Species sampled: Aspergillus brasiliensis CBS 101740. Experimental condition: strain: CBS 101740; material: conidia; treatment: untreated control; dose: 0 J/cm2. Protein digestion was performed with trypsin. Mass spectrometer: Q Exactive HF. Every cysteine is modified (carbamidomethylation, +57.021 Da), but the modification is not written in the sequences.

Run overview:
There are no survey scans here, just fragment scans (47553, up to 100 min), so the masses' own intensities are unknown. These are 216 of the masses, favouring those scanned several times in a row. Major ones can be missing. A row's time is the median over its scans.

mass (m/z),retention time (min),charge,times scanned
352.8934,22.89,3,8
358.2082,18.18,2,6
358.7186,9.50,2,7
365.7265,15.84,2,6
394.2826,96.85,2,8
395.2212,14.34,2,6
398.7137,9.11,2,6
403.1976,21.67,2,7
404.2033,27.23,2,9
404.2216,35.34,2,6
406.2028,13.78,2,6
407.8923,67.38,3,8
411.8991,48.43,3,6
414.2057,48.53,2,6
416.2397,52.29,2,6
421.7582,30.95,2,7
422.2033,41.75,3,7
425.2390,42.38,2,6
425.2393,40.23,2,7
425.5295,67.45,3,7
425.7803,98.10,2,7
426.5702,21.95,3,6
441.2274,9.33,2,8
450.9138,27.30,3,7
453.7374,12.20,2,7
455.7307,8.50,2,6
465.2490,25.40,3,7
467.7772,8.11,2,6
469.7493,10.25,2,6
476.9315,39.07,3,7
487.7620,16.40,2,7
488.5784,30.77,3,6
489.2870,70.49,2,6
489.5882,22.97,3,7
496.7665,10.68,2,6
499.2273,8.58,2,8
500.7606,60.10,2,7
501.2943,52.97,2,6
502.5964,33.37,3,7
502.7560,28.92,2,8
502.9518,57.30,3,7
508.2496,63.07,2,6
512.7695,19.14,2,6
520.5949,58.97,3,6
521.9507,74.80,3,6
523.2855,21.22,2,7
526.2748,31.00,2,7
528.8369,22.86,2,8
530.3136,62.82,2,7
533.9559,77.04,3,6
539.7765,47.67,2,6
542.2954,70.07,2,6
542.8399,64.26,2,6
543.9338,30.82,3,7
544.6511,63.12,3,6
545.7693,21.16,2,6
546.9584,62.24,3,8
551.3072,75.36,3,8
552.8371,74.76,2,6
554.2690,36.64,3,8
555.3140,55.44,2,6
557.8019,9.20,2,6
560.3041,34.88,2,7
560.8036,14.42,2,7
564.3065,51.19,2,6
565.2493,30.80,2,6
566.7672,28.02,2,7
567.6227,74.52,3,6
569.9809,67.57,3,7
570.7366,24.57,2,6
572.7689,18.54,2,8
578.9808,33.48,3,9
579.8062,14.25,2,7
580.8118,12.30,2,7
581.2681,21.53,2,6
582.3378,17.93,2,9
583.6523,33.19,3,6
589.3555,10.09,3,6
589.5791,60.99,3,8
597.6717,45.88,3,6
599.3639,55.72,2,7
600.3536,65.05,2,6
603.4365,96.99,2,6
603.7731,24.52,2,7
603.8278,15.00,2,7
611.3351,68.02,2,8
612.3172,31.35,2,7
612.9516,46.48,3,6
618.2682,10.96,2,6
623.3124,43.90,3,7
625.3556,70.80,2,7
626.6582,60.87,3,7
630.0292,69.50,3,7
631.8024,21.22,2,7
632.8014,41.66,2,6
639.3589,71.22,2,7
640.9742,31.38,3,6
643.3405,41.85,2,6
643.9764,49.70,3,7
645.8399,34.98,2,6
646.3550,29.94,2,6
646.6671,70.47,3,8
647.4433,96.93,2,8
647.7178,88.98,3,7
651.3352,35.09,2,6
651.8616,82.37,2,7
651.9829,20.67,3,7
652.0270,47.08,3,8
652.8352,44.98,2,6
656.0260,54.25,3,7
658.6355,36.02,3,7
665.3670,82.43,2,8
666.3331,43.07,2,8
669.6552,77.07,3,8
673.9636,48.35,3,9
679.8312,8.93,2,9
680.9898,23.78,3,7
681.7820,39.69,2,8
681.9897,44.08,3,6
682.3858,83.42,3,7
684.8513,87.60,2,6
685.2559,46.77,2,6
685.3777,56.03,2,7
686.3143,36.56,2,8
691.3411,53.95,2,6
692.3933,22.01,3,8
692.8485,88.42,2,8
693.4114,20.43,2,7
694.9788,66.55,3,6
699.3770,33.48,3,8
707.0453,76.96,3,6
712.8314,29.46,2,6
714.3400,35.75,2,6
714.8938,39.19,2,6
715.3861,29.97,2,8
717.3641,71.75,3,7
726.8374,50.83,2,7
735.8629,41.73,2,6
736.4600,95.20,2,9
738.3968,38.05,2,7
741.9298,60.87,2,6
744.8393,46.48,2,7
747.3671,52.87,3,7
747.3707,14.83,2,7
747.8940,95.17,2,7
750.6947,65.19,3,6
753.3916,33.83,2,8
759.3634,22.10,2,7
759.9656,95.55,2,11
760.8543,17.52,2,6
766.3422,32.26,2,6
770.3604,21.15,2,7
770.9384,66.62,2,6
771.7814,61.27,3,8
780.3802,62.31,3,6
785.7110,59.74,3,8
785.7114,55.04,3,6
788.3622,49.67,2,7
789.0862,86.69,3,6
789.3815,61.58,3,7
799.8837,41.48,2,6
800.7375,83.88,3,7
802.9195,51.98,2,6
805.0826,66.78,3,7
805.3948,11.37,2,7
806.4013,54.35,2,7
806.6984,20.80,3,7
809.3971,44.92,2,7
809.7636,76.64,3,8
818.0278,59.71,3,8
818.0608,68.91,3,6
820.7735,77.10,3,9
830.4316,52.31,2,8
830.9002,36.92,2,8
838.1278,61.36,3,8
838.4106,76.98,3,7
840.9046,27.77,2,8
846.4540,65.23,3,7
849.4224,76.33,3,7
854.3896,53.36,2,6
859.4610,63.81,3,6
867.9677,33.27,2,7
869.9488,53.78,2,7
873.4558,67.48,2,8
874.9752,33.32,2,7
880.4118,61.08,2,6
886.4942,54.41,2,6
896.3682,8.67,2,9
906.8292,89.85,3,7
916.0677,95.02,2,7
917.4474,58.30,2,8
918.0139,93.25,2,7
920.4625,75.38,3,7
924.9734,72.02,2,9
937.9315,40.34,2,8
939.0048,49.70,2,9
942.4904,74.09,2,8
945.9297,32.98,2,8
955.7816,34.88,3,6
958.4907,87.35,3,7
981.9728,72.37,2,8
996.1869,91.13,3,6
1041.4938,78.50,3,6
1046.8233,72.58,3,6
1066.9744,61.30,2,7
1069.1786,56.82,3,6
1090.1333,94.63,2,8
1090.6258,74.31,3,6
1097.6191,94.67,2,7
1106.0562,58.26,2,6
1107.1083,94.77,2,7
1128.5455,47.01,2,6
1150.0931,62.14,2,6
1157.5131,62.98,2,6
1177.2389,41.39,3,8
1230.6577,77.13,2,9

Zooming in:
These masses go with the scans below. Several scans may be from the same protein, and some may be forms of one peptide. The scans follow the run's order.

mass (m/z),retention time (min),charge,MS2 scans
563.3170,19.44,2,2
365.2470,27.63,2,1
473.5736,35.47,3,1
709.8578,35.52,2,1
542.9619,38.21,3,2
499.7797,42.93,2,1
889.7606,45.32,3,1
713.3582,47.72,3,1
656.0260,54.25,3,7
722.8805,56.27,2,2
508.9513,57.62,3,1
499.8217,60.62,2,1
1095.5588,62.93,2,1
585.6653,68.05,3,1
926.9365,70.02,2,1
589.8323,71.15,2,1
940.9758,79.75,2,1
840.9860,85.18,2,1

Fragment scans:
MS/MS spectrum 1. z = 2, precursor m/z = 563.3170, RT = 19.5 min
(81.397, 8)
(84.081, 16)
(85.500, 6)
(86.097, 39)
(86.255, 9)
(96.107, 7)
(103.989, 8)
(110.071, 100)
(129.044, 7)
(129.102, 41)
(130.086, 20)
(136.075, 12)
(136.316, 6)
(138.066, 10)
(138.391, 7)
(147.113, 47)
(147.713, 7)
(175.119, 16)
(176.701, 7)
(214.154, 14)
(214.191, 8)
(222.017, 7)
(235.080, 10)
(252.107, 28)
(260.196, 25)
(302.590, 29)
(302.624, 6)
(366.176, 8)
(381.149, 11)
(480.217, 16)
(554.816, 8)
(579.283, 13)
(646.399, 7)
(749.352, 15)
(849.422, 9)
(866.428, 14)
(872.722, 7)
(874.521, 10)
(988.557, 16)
Interpretation: HNEVVSTVIK
Confidence: 99%
Protein: Coatomer subunit beta' (ASPBRDRAFT_51863, A0A1L9UWZ5)
Identified fragments: immonium H = 110.07, y(1) = 147.11, y(1)-H2O = 129.10, immonium L/I = 86.10, b(2) = 252.11, y(2) = 260.20, y(1)-NH3 = 130.09, immonium K-NH3 = 84.08, y(9) = 988.56, b(4) = 480.22, b(7)-H2O = 749.35, b(8) = 866.43, b(5) = 579.28, b(3) = 381.15, b(2)-NH3 = 235.08, y(8) = 874.52, b(8)-NH3 = 849.42, y(6) = 646.40

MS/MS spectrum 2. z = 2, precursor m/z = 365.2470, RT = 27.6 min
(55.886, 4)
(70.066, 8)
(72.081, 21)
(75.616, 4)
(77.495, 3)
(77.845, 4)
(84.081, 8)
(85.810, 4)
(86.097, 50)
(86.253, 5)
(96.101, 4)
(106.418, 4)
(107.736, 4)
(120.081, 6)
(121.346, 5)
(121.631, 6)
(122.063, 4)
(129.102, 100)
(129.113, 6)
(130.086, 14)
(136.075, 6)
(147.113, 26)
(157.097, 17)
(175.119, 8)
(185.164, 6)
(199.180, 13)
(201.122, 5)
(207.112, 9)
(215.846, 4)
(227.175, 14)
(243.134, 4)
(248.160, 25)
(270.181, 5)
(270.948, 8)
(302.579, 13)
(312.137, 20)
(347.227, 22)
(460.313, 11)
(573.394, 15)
Interpretation: GVLIVTK
Confidence: 99%
Protein: Uncharacterized protein (ASPBRDRAFT_78426, A0A1L9U7X2)
Identified fragments: a(2) = 129.10, immonium L/I = 86.10, y(1) = 147.11, y(2) = 248.16, y(3) = 347.23, immonium V = 72.08, b(2) = 157.10, y(5) = 573.39, y(1)-NH3 = 130.09, int(LI) = 227.18, int(LI-CO) = 199.18, y(4) = 460.31, immonium K-NH3 = 84.08, int(VT) = 201.12, b(3) = 270.18

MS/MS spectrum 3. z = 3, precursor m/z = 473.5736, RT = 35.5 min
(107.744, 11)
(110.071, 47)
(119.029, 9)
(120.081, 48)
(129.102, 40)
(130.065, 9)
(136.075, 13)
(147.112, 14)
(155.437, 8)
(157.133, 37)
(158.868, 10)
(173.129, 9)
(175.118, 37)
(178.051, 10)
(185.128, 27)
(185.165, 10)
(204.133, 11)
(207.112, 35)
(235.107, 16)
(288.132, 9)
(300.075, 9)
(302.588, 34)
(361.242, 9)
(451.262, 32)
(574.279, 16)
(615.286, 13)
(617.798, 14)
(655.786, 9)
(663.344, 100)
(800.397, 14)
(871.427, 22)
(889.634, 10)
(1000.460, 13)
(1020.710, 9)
Interpretation: IASFEAHPDYIR
Confidence: 99%
Protein: Coatomer subunit beta' (ASPBRDRAFT_51863, A0A1L9UWZ5)
Identified fragments: y(5) = 663.34, immonium F = 120.08, immonium H = 110.07, y(1) = 175.12, a(2) = 157.13, int(SF-CO) = 207.11, y(3) = 451.26, b(2) = 185.13, y(7) = 871.43, int(SF) = 235.11, y(9)^2 = 574.28, y(6) = 800.40, y(10)^2 = 617.80, immonium Y = 136.08

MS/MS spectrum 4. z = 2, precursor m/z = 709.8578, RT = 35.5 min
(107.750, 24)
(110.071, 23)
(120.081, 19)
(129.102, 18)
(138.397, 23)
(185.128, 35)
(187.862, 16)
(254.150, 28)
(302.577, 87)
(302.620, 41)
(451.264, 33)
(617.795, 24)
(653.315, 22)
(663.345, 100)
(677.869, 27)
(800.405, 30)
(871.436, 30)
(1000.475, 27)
The same neutral mass as scan 3, in a different charge state and at about the same time. The peaks in common include scan 3's b(2), y(3), y(5), y(6), y(7) and y(10)^2.
Interpretation: IASFEAHPDYIR
Confidence: 99%
Protein: Coatomer subunit beta' (ASPBRDRAFT_51863, A0A1L9UWZ5)
Identified fragments: y(5) = 663.35, b(2) = 185.13, y(3) = 451.26, y(7) = 871.44, y(6) = 800.41, b(3)-H2O = 254.15, y(8) = 1000.48, y(10)^2 = 617.80, immonium H = 110.07, y(11)^2 = 653.32, immonium F = 120.08

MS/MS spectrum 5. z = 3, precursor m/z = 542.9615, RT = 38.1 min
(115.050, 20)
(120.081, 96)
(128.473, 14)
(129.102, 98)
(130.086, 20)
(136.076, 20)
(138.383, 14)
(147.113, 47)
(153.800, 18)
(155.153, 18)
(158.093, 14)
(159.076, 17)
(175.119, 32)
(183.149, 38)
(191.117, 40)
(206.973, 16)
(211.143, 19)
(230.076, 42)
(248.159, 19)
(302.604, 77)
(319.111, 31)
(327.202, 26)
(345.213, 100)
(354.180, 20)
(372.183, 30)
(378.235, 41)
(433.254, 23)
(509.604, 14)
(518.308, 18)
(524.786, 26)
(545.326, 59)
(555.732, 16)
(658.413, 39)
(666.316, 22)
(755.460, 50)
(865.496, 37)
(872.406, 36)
Interpretation: GGDASIKDGAPLSLPTK
Confidence: 99%
Protein: Coatomer subunit beta' (ASPBRDRAFT_51863, A0A1L9UWZ5)
Identified fragments: y(3) = 345.21, y(1)-H2O = 129.10, y(5) = 545.33, y(7) = 755.46, y(1) = 147.11, b(3) = 230.08, y(7)^2 = 378.24, y(6) = 658.41, int(PL-CO) = 183.15, b(10) = 872.41, int(KDGA) = 372.18, y(3)-H2O = 327.20, y(9)-H2O^2 = 433.25, b(2) = 115.05, y(1)-NH3 = 130.09, int(PL) = 211.14, y(2) = 248.16, int(AS) = 159.08

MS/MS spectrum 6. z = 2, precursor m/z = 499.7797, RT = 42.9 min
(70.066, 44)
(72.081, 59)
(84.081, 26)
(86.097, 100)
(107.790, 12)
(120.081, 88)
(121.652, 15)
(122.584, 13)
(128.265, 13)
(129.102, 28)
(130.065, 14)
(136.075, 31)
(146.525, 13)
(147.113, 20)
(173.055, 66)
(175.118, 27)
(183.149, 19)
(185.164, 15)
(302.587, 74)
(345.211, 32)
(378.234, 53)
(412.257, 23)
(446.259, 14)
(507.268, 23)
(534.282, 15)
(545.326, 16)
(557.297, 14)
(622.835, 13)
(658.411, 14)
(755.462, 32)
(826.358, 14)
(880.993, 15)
Compared with scan 5, the neutral mass is about 628.32 Da lighter. Recurring here: scan 5's y(1), y(3), y(5), y(6), y(7) and y(7)^2.
Interpretation: DGAPLSLPTK
Confidence: 99%
Protein: Coatomer subunit beta' (ASPBRDRAFT_51863, A0A1L9UWZ5)
Identified fragments: immonium L/I = 86.10, b(2) = 173.06, y(7)^2 = 378.23, immonium P = 70.07, y(3) = 345.21, y(7) = 755.46, y(1)-H2O = 129.10, immonium K-NH3 = 84.08, y(1) = 147.11, y(5) = 545.33, y(6) = 658.41

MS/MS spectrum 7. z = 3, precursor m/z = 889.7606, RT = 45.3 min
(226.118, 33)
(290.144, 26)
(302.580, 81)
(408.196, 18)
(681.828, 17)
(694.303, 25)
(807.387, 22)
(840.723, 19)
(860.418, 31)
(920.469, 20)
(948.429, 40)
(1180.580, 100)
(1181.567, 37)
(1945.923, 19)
Interpretation: GVNHVDYYPQADKPYLLTTSDDR
Confidence: 90%
Protein: Coatomer subunit beta' (ASPBRDRAFT_51863, A0A1L9UWZ5)
Identified fragments: y(10) = 1180.58, b(8) = 948.43, int(PQ) = 226.12, y(15)^2 = 860.42, y(2) = 290.14, y(6) = 694.30, y(7) = 807.39, y(8) = 920.47, b(4) = 408.20

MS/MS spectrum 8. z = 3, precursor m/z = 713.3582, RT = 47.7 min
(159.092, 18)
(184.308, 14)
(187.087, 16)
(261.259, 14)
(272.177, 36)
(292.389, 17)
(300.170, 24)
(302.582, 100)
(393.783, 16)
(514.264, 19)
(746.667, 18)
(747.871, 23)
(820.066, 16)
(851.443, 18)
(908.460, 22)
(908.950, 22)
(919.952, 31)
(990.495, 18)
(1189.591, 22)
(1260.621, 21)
Interpretation: IWSLGSPHANFTLEAHETK
Confidence: 90%
Protein: Coatomer subunit beta' (ASPBRDRAFT_51863, A0A1L9UWZ5)
Identified fragments: a(2) = 272.18, y(17)^2 = 919.95, b(2) = 300.17, y(13)^2 = 747.87, y(10) = 1189.59, y(11) = 1260.62, y(4) = 514.26, immonium W = 159.09

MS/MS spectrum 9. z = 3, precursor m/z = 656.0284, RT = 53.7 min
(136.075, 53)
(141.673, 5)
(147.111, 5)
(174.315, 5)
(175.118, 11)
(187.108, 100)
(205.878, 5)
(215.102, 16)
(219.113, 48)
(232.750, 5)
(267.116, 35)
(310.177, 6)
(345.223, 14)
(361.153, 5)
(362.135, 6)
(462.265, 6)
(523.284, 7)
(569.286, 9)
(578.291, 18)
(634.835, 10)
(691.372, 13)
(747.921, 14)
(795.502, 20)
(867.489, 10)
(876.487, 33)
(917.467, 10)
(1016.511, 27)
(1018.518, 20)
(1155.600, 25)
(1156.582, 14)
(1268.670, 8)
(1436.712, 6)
Interpretation: DVGSLLLLHTASGNKDGLR
Confidence: 99%
Protein: Coatomer subunit beta' (ASPBRDRAFT_51863, A0A1L9UWZ5)
Identified fragments: a(2) = 187.11, y(17)^2 = 876.49, y(11) = 1155.60, y(10) = 1018.52, y(11)^2 = 578.29, b(2) = 215.10, y(3) = 345.22, y(14)^2 = 747.92, y(13)^2 = 691.37, y(1) = 175.12, y(9) = 917.47, y(17)-H2O^2 = 867.49, y(12)^2 = 634.84, y(11)-H2O^2 = 569.29, y(12) = 1268.67

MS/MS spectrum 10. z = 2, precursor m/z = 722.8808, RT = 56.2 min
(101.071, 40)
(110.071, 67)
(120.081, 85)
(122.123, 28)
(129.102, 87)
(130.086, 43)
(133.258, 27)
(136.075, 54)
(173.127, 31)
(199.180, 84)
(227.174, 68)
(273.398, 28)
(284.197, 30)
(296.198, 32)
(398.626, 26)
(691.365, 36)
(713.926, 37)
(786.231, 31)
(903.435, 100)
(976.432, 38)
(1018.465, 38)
Interpretation: ILSLDPDSTLENK
Confidence: 90%
Protein: Pre-mRNA-splicing factor RSE1 (ASPBRDRAFT_205603, A0A1L9UNL8)
Identified fragments: y(8) = 903.44, y(1)-H2O = 129.10, a(2) = 199.18, b(2) = 227.17, y(1)-NH3 = 130.09, y(9) = 1018.47, y(6) = 691.37, b(3)-H2O = 296.20

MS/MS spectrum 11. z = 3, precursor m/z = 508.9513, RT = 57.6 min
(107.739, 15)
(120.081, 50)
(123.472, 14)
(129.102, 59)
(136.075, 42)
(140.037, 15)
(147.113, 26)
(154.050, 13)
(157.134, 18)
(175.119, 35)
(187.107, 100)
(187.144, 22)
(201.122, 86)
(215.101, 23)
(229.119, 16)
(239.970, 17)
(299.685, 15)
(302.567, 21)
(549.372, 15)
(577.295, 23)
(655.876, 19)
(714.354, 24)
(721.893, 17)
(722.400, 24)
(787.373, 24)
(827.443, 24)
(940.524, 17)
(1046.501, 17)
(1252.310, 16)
Relative to scan 9, the neutral mass is about 441.23 Da lighter. Shared peaks include scan 9's b(2). Shifted by that mass, divided by the ion's charge: scan 9's y(10) to 577.30 (y(6) here), y(11) to 714.35 (y(7) here), y(12) to 827.44 (y(8) here), y(17)^2 to 655.88 (y(13)^2 here).
Interpretation: DVGSLLLLHTASGNK
Confidence: 90%
Protein: Coatomer subunit beta' (ASPBRDRAFT_51863, A0A1L9UWZ5)
Identified fragments: a(2) = 187.11, y(1)-H2O = 129.10, y(1) = 147.11, y(7) = 714.35, y(8) = 827.44, b(2) = 215.10, y(6) = 577.30, y(13)^2 = 655.88, y(9) = 940.52

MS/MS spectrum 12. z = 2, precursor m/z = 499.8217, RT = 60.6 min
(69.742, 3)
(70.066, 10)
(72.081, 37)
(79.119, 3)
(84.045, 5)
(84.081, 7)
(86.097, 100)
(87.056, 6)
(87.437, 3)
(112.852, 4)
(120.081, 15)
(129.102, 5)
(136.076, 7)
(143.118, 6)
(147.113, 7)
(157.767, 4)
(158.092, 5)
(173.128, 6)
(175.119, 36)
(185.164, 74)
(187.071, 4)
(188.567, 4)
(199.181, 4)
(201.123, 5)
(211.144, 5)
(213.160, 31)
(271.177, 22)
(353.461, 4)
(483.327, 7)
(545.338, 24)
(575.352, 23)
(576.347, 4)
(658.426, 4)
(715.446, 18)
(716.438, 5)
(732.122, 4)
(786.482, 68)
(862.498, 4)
Interpretation: LVAGIGSLLR
Confidence: 99%
Protein: Pre-mRNA-splicing factor RSE1 (ASPBRDRAFT_205603, A0A1L9UNL8)
Identified fragments: immonium L/I = 86.10, a(2) = 185.16, y(8) = 786.48, immonium V = 72.08, y(1) = 175.12, b(2) = 213.16, y(5) = 545.34, y(2)-NH3 = 271.18, y(7) = 715.45, int(SL-CO) = 173.13, int(SL) = 201.12, y(1)-NH3 = 158.09, y(6) = 658.43

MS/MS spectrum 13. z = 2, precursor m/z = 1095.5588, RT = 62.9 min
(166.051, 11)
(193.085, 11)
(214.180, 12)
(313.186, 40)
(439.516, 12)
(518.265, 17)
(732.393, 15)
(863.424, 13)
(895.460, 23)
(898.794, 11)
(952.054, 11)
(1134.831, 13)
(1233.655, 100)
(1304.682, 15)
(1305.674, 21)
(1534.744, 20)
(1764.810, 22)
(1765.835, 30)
Interpretation: VVNITEDDAPQIYTISGAGAR
Confidence: 90%
Protein: Pre-mRNA-splicing factor RSE1 (ASPBRDRAFT_205603, A0A1L9UNL8)
Identified fragments: y(12) = 1233.66, b(3) = 313.19, y(9) = 895.46, y(13) isotope = 1305.67, y(15) = 1534.74, y(6) = 518.27, y(13) = 1304.68, y(8) = 732.39

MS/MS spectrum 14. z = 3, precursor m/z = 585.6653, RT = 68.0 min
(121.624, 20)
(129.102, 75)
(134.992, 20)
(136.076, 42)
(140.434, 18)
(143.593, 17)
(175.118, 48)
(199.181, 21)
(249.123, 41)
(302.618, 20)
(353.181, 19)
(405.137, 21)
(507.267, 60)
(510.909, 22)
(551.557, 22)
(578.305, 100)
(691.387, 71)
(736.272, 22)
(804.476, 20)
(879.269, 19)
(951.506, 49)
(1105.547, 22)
Interpretation: TKVDEPPLALLAFQGR
Confidence: 90%
Protein: Pre-mRNA-splicing factor RSE1 (ASPBRDRAFT_205603, A0A1L9UNL8)
Identified fragments: y(5) = 578.31, y(6) = 691.39, y(4) = 507.27, b(9) = 951.51, y(1) = 175.12, y(7) = 804.48

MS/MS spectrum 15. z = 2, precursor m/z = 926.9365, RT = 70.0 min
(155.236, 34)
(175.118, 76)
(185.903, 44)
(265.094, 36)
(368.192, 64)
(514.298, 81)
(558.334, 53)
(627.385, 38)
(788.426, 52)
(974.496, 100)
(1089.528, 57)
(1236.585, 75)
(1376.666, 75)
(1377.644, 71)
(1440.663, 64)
Interpretation: GQGGIGM(ox)FDWETGNLVR
Confidence: 90%
Protein: Coatomer subunit beta' (ASPBRDRAFT_51863, A0A1L9UWZ5)
Identified fragments: y(8) = 974.50, y(1) = 175.12, y(10) = 1236.59, y(12) = 1440.66, y(9) = 1089.53, y(5) = 558.33, y(7) = 788.43

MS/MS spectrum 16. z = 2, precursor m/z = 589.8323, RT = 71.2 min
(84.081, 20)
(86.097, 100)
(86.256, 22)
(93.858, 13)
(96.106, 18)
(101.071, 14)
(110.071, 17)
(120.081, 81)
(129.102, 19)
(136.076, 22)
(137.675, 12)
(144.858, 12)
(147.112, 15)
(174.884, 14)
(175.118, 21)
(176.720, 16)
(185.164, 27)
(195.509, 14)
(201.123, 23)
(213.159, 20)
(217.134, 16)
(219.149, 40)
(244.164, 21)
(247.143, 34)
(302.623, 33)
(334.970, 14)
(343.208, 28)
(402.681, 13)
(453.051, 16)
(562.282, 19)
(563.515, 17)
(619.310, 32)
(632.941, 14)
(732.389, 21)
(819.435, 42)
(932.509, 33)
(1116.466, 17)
Interpretation: VFISIFEPAR
Confidence: 99%
Protein: NADP-dependent oxidoreductase domain-containing protein (ASPBRDRAFT_30421, A0A1L9UK47)
Identified fragments: immonium L/I = 86.10, immonium F = 120.08, y(7) = 819.44, a(2) = 219.15, b(2) = 247.14, y(8) = 932.51, y(5) = 619.31, y(3) = 343.21, int(IS) = 201.12, y(6) = 732.39, y(1) = 175.12

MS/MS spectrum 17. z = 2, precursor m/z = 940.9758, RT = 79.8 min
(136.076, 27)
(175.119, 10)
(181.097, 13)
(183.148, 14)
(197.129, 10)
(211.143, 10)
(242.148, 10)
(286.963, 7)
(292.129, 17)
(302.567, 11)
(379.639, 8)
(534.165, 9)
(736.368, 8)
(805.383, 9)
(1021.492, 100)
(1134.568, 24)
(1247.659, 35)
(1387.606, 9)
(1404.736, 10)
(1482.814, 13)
Interpretation: YQENVLIPFVDDSVSR
Confidence: 90%
Protein: Pre-mRNA-splicing factor RSE1 (ASPBRDRAFT_205603, A0A1L9UNL8)
Identified fragments: y(9) = 1021.49, y(11) = 1247.66, immonium Y = 136.08, y(10) = 1134.57, b(2) = 292.13, int(IP-CO) = 183.15, y(1) = 175.12, int(IP) = 211.14

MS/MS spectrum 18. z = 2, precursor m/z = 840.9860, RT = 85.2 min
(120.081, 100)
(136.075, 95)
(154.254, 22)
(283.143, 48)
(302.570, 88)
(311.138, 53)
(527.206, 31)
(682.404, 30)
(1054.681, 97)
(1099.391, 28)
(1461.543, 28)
Interpretation: YFDTVPLASSLLILK picked at isotope +1
Confidence: 60%
Protein: Pre-mRNA-splicing factor RSE1 (ASPBRDRAFT_205603, A0A1L9UNL8), if the peptide is right
Identified fragments: immonium F = 120.08, y(10) = 1054.68, immonium Y = 136.08, b(2) = 311.14, a(2) = 283.14, b(4) = 527.21

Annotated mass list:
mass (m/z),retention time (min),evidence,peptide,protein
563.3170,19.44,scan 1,HNEVVSTVIK,Coatomer subunit beta' (A0A1L9UWZ5)
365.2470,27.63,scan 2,GVLIVTK,Uncharacterized protein (A0A1L9U7X2)
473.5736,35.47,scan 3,IASFEAHPDYIR,Coatomer subunit beta' (A0A1L9UWZ5)
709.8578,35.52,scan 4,IASFEAHPDYIR,Coatomer subunit beta' (A0A1L9UWZ5)
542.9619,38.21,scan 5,GGDASIKDGAPLSLPTK,Coatomer subunit beta' (A0A1L9UWZ5)
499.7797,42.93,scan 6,DGAPLSLPTK,Coatomer subunit beta' (A0A1L9UWZ5)
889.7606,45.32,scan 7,GVNHVDYYPQADKPYLLTTSDDR,Coatomer subunit beta' (A0A1L9UWZ5)
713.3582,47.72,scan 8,IWSLGSPHANFTLEAHETK,Coatomer subunit beta' (A0A1L9UWZ5)
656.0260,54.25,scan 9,DVGSLLLLHTASGNKDGLR,Coatomer subunit beta' (A0A1L9UWZ5)
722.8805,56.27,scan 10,ILSLDPDSTLENK,Pre-mRNA-splicing factor RSE1 (A0A1L9UNL8)
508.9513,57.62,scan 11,DVGSLLLLHTASGNK,Coatomer subunit beta' (A0A1L9UWZ5)
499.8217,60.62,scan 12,LVAGIGSLLR,Pre-mRNA-splicing factor RSE1 (A0A1L9UNL8)
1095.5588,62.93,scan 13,VVNITEDDAPQIYTISGAGAR,Pre-mRNA-splicing factor RSE1 (A0A1L9UNL8)
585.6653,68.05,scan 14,TKVDEPPLALLAFQGR,Pre-mRNA-splicing factor RSE1 (A0A1L9UNL8)
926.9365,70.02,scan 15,GQGGIGM(ox)FDWETGNLVR,Coatomer subunit beta' (A0A1L9UWZ5)
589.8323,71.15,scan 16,VFISIFEPAR,NADP-dependent oxidoreductase domain-containing protein (A0A1L9UK47)
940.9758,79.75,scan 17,YQENVLIPFVDDSVSR,Pre-mRNA-splicing factor RSE1 (A0A1L9UNL8)
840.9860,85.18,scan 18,YFDTVPLASSLLILK picked at isotope +1 (uncertain),"Pre-mRNA-splicing factor RSE1 (A0A1L9UNL8), if the peptide is right"

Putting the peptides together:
- Scans 1, 3, 4, 5, 6, 7, 8, 9, 11 and 15: 9 peptides of Coatomer subunit beta' (ASPBRDRAFT_51863, A0A1L9UWZ5). These scans cover residues 90-101, 167-208, 318-344, 444-460 and 695-713 of its 872 residues.
- Scans 10, 12, 13, 14 and 17: 5 peptides of Pre-mRNA-splicing factor RSE1 (ASPBRDRAFT_205603, A0A1L9UNL8). These scans cover residues 428-448, 632-644, 935-960 and 1008-1023 of its 1209 residues. Scan 18 may belong here too.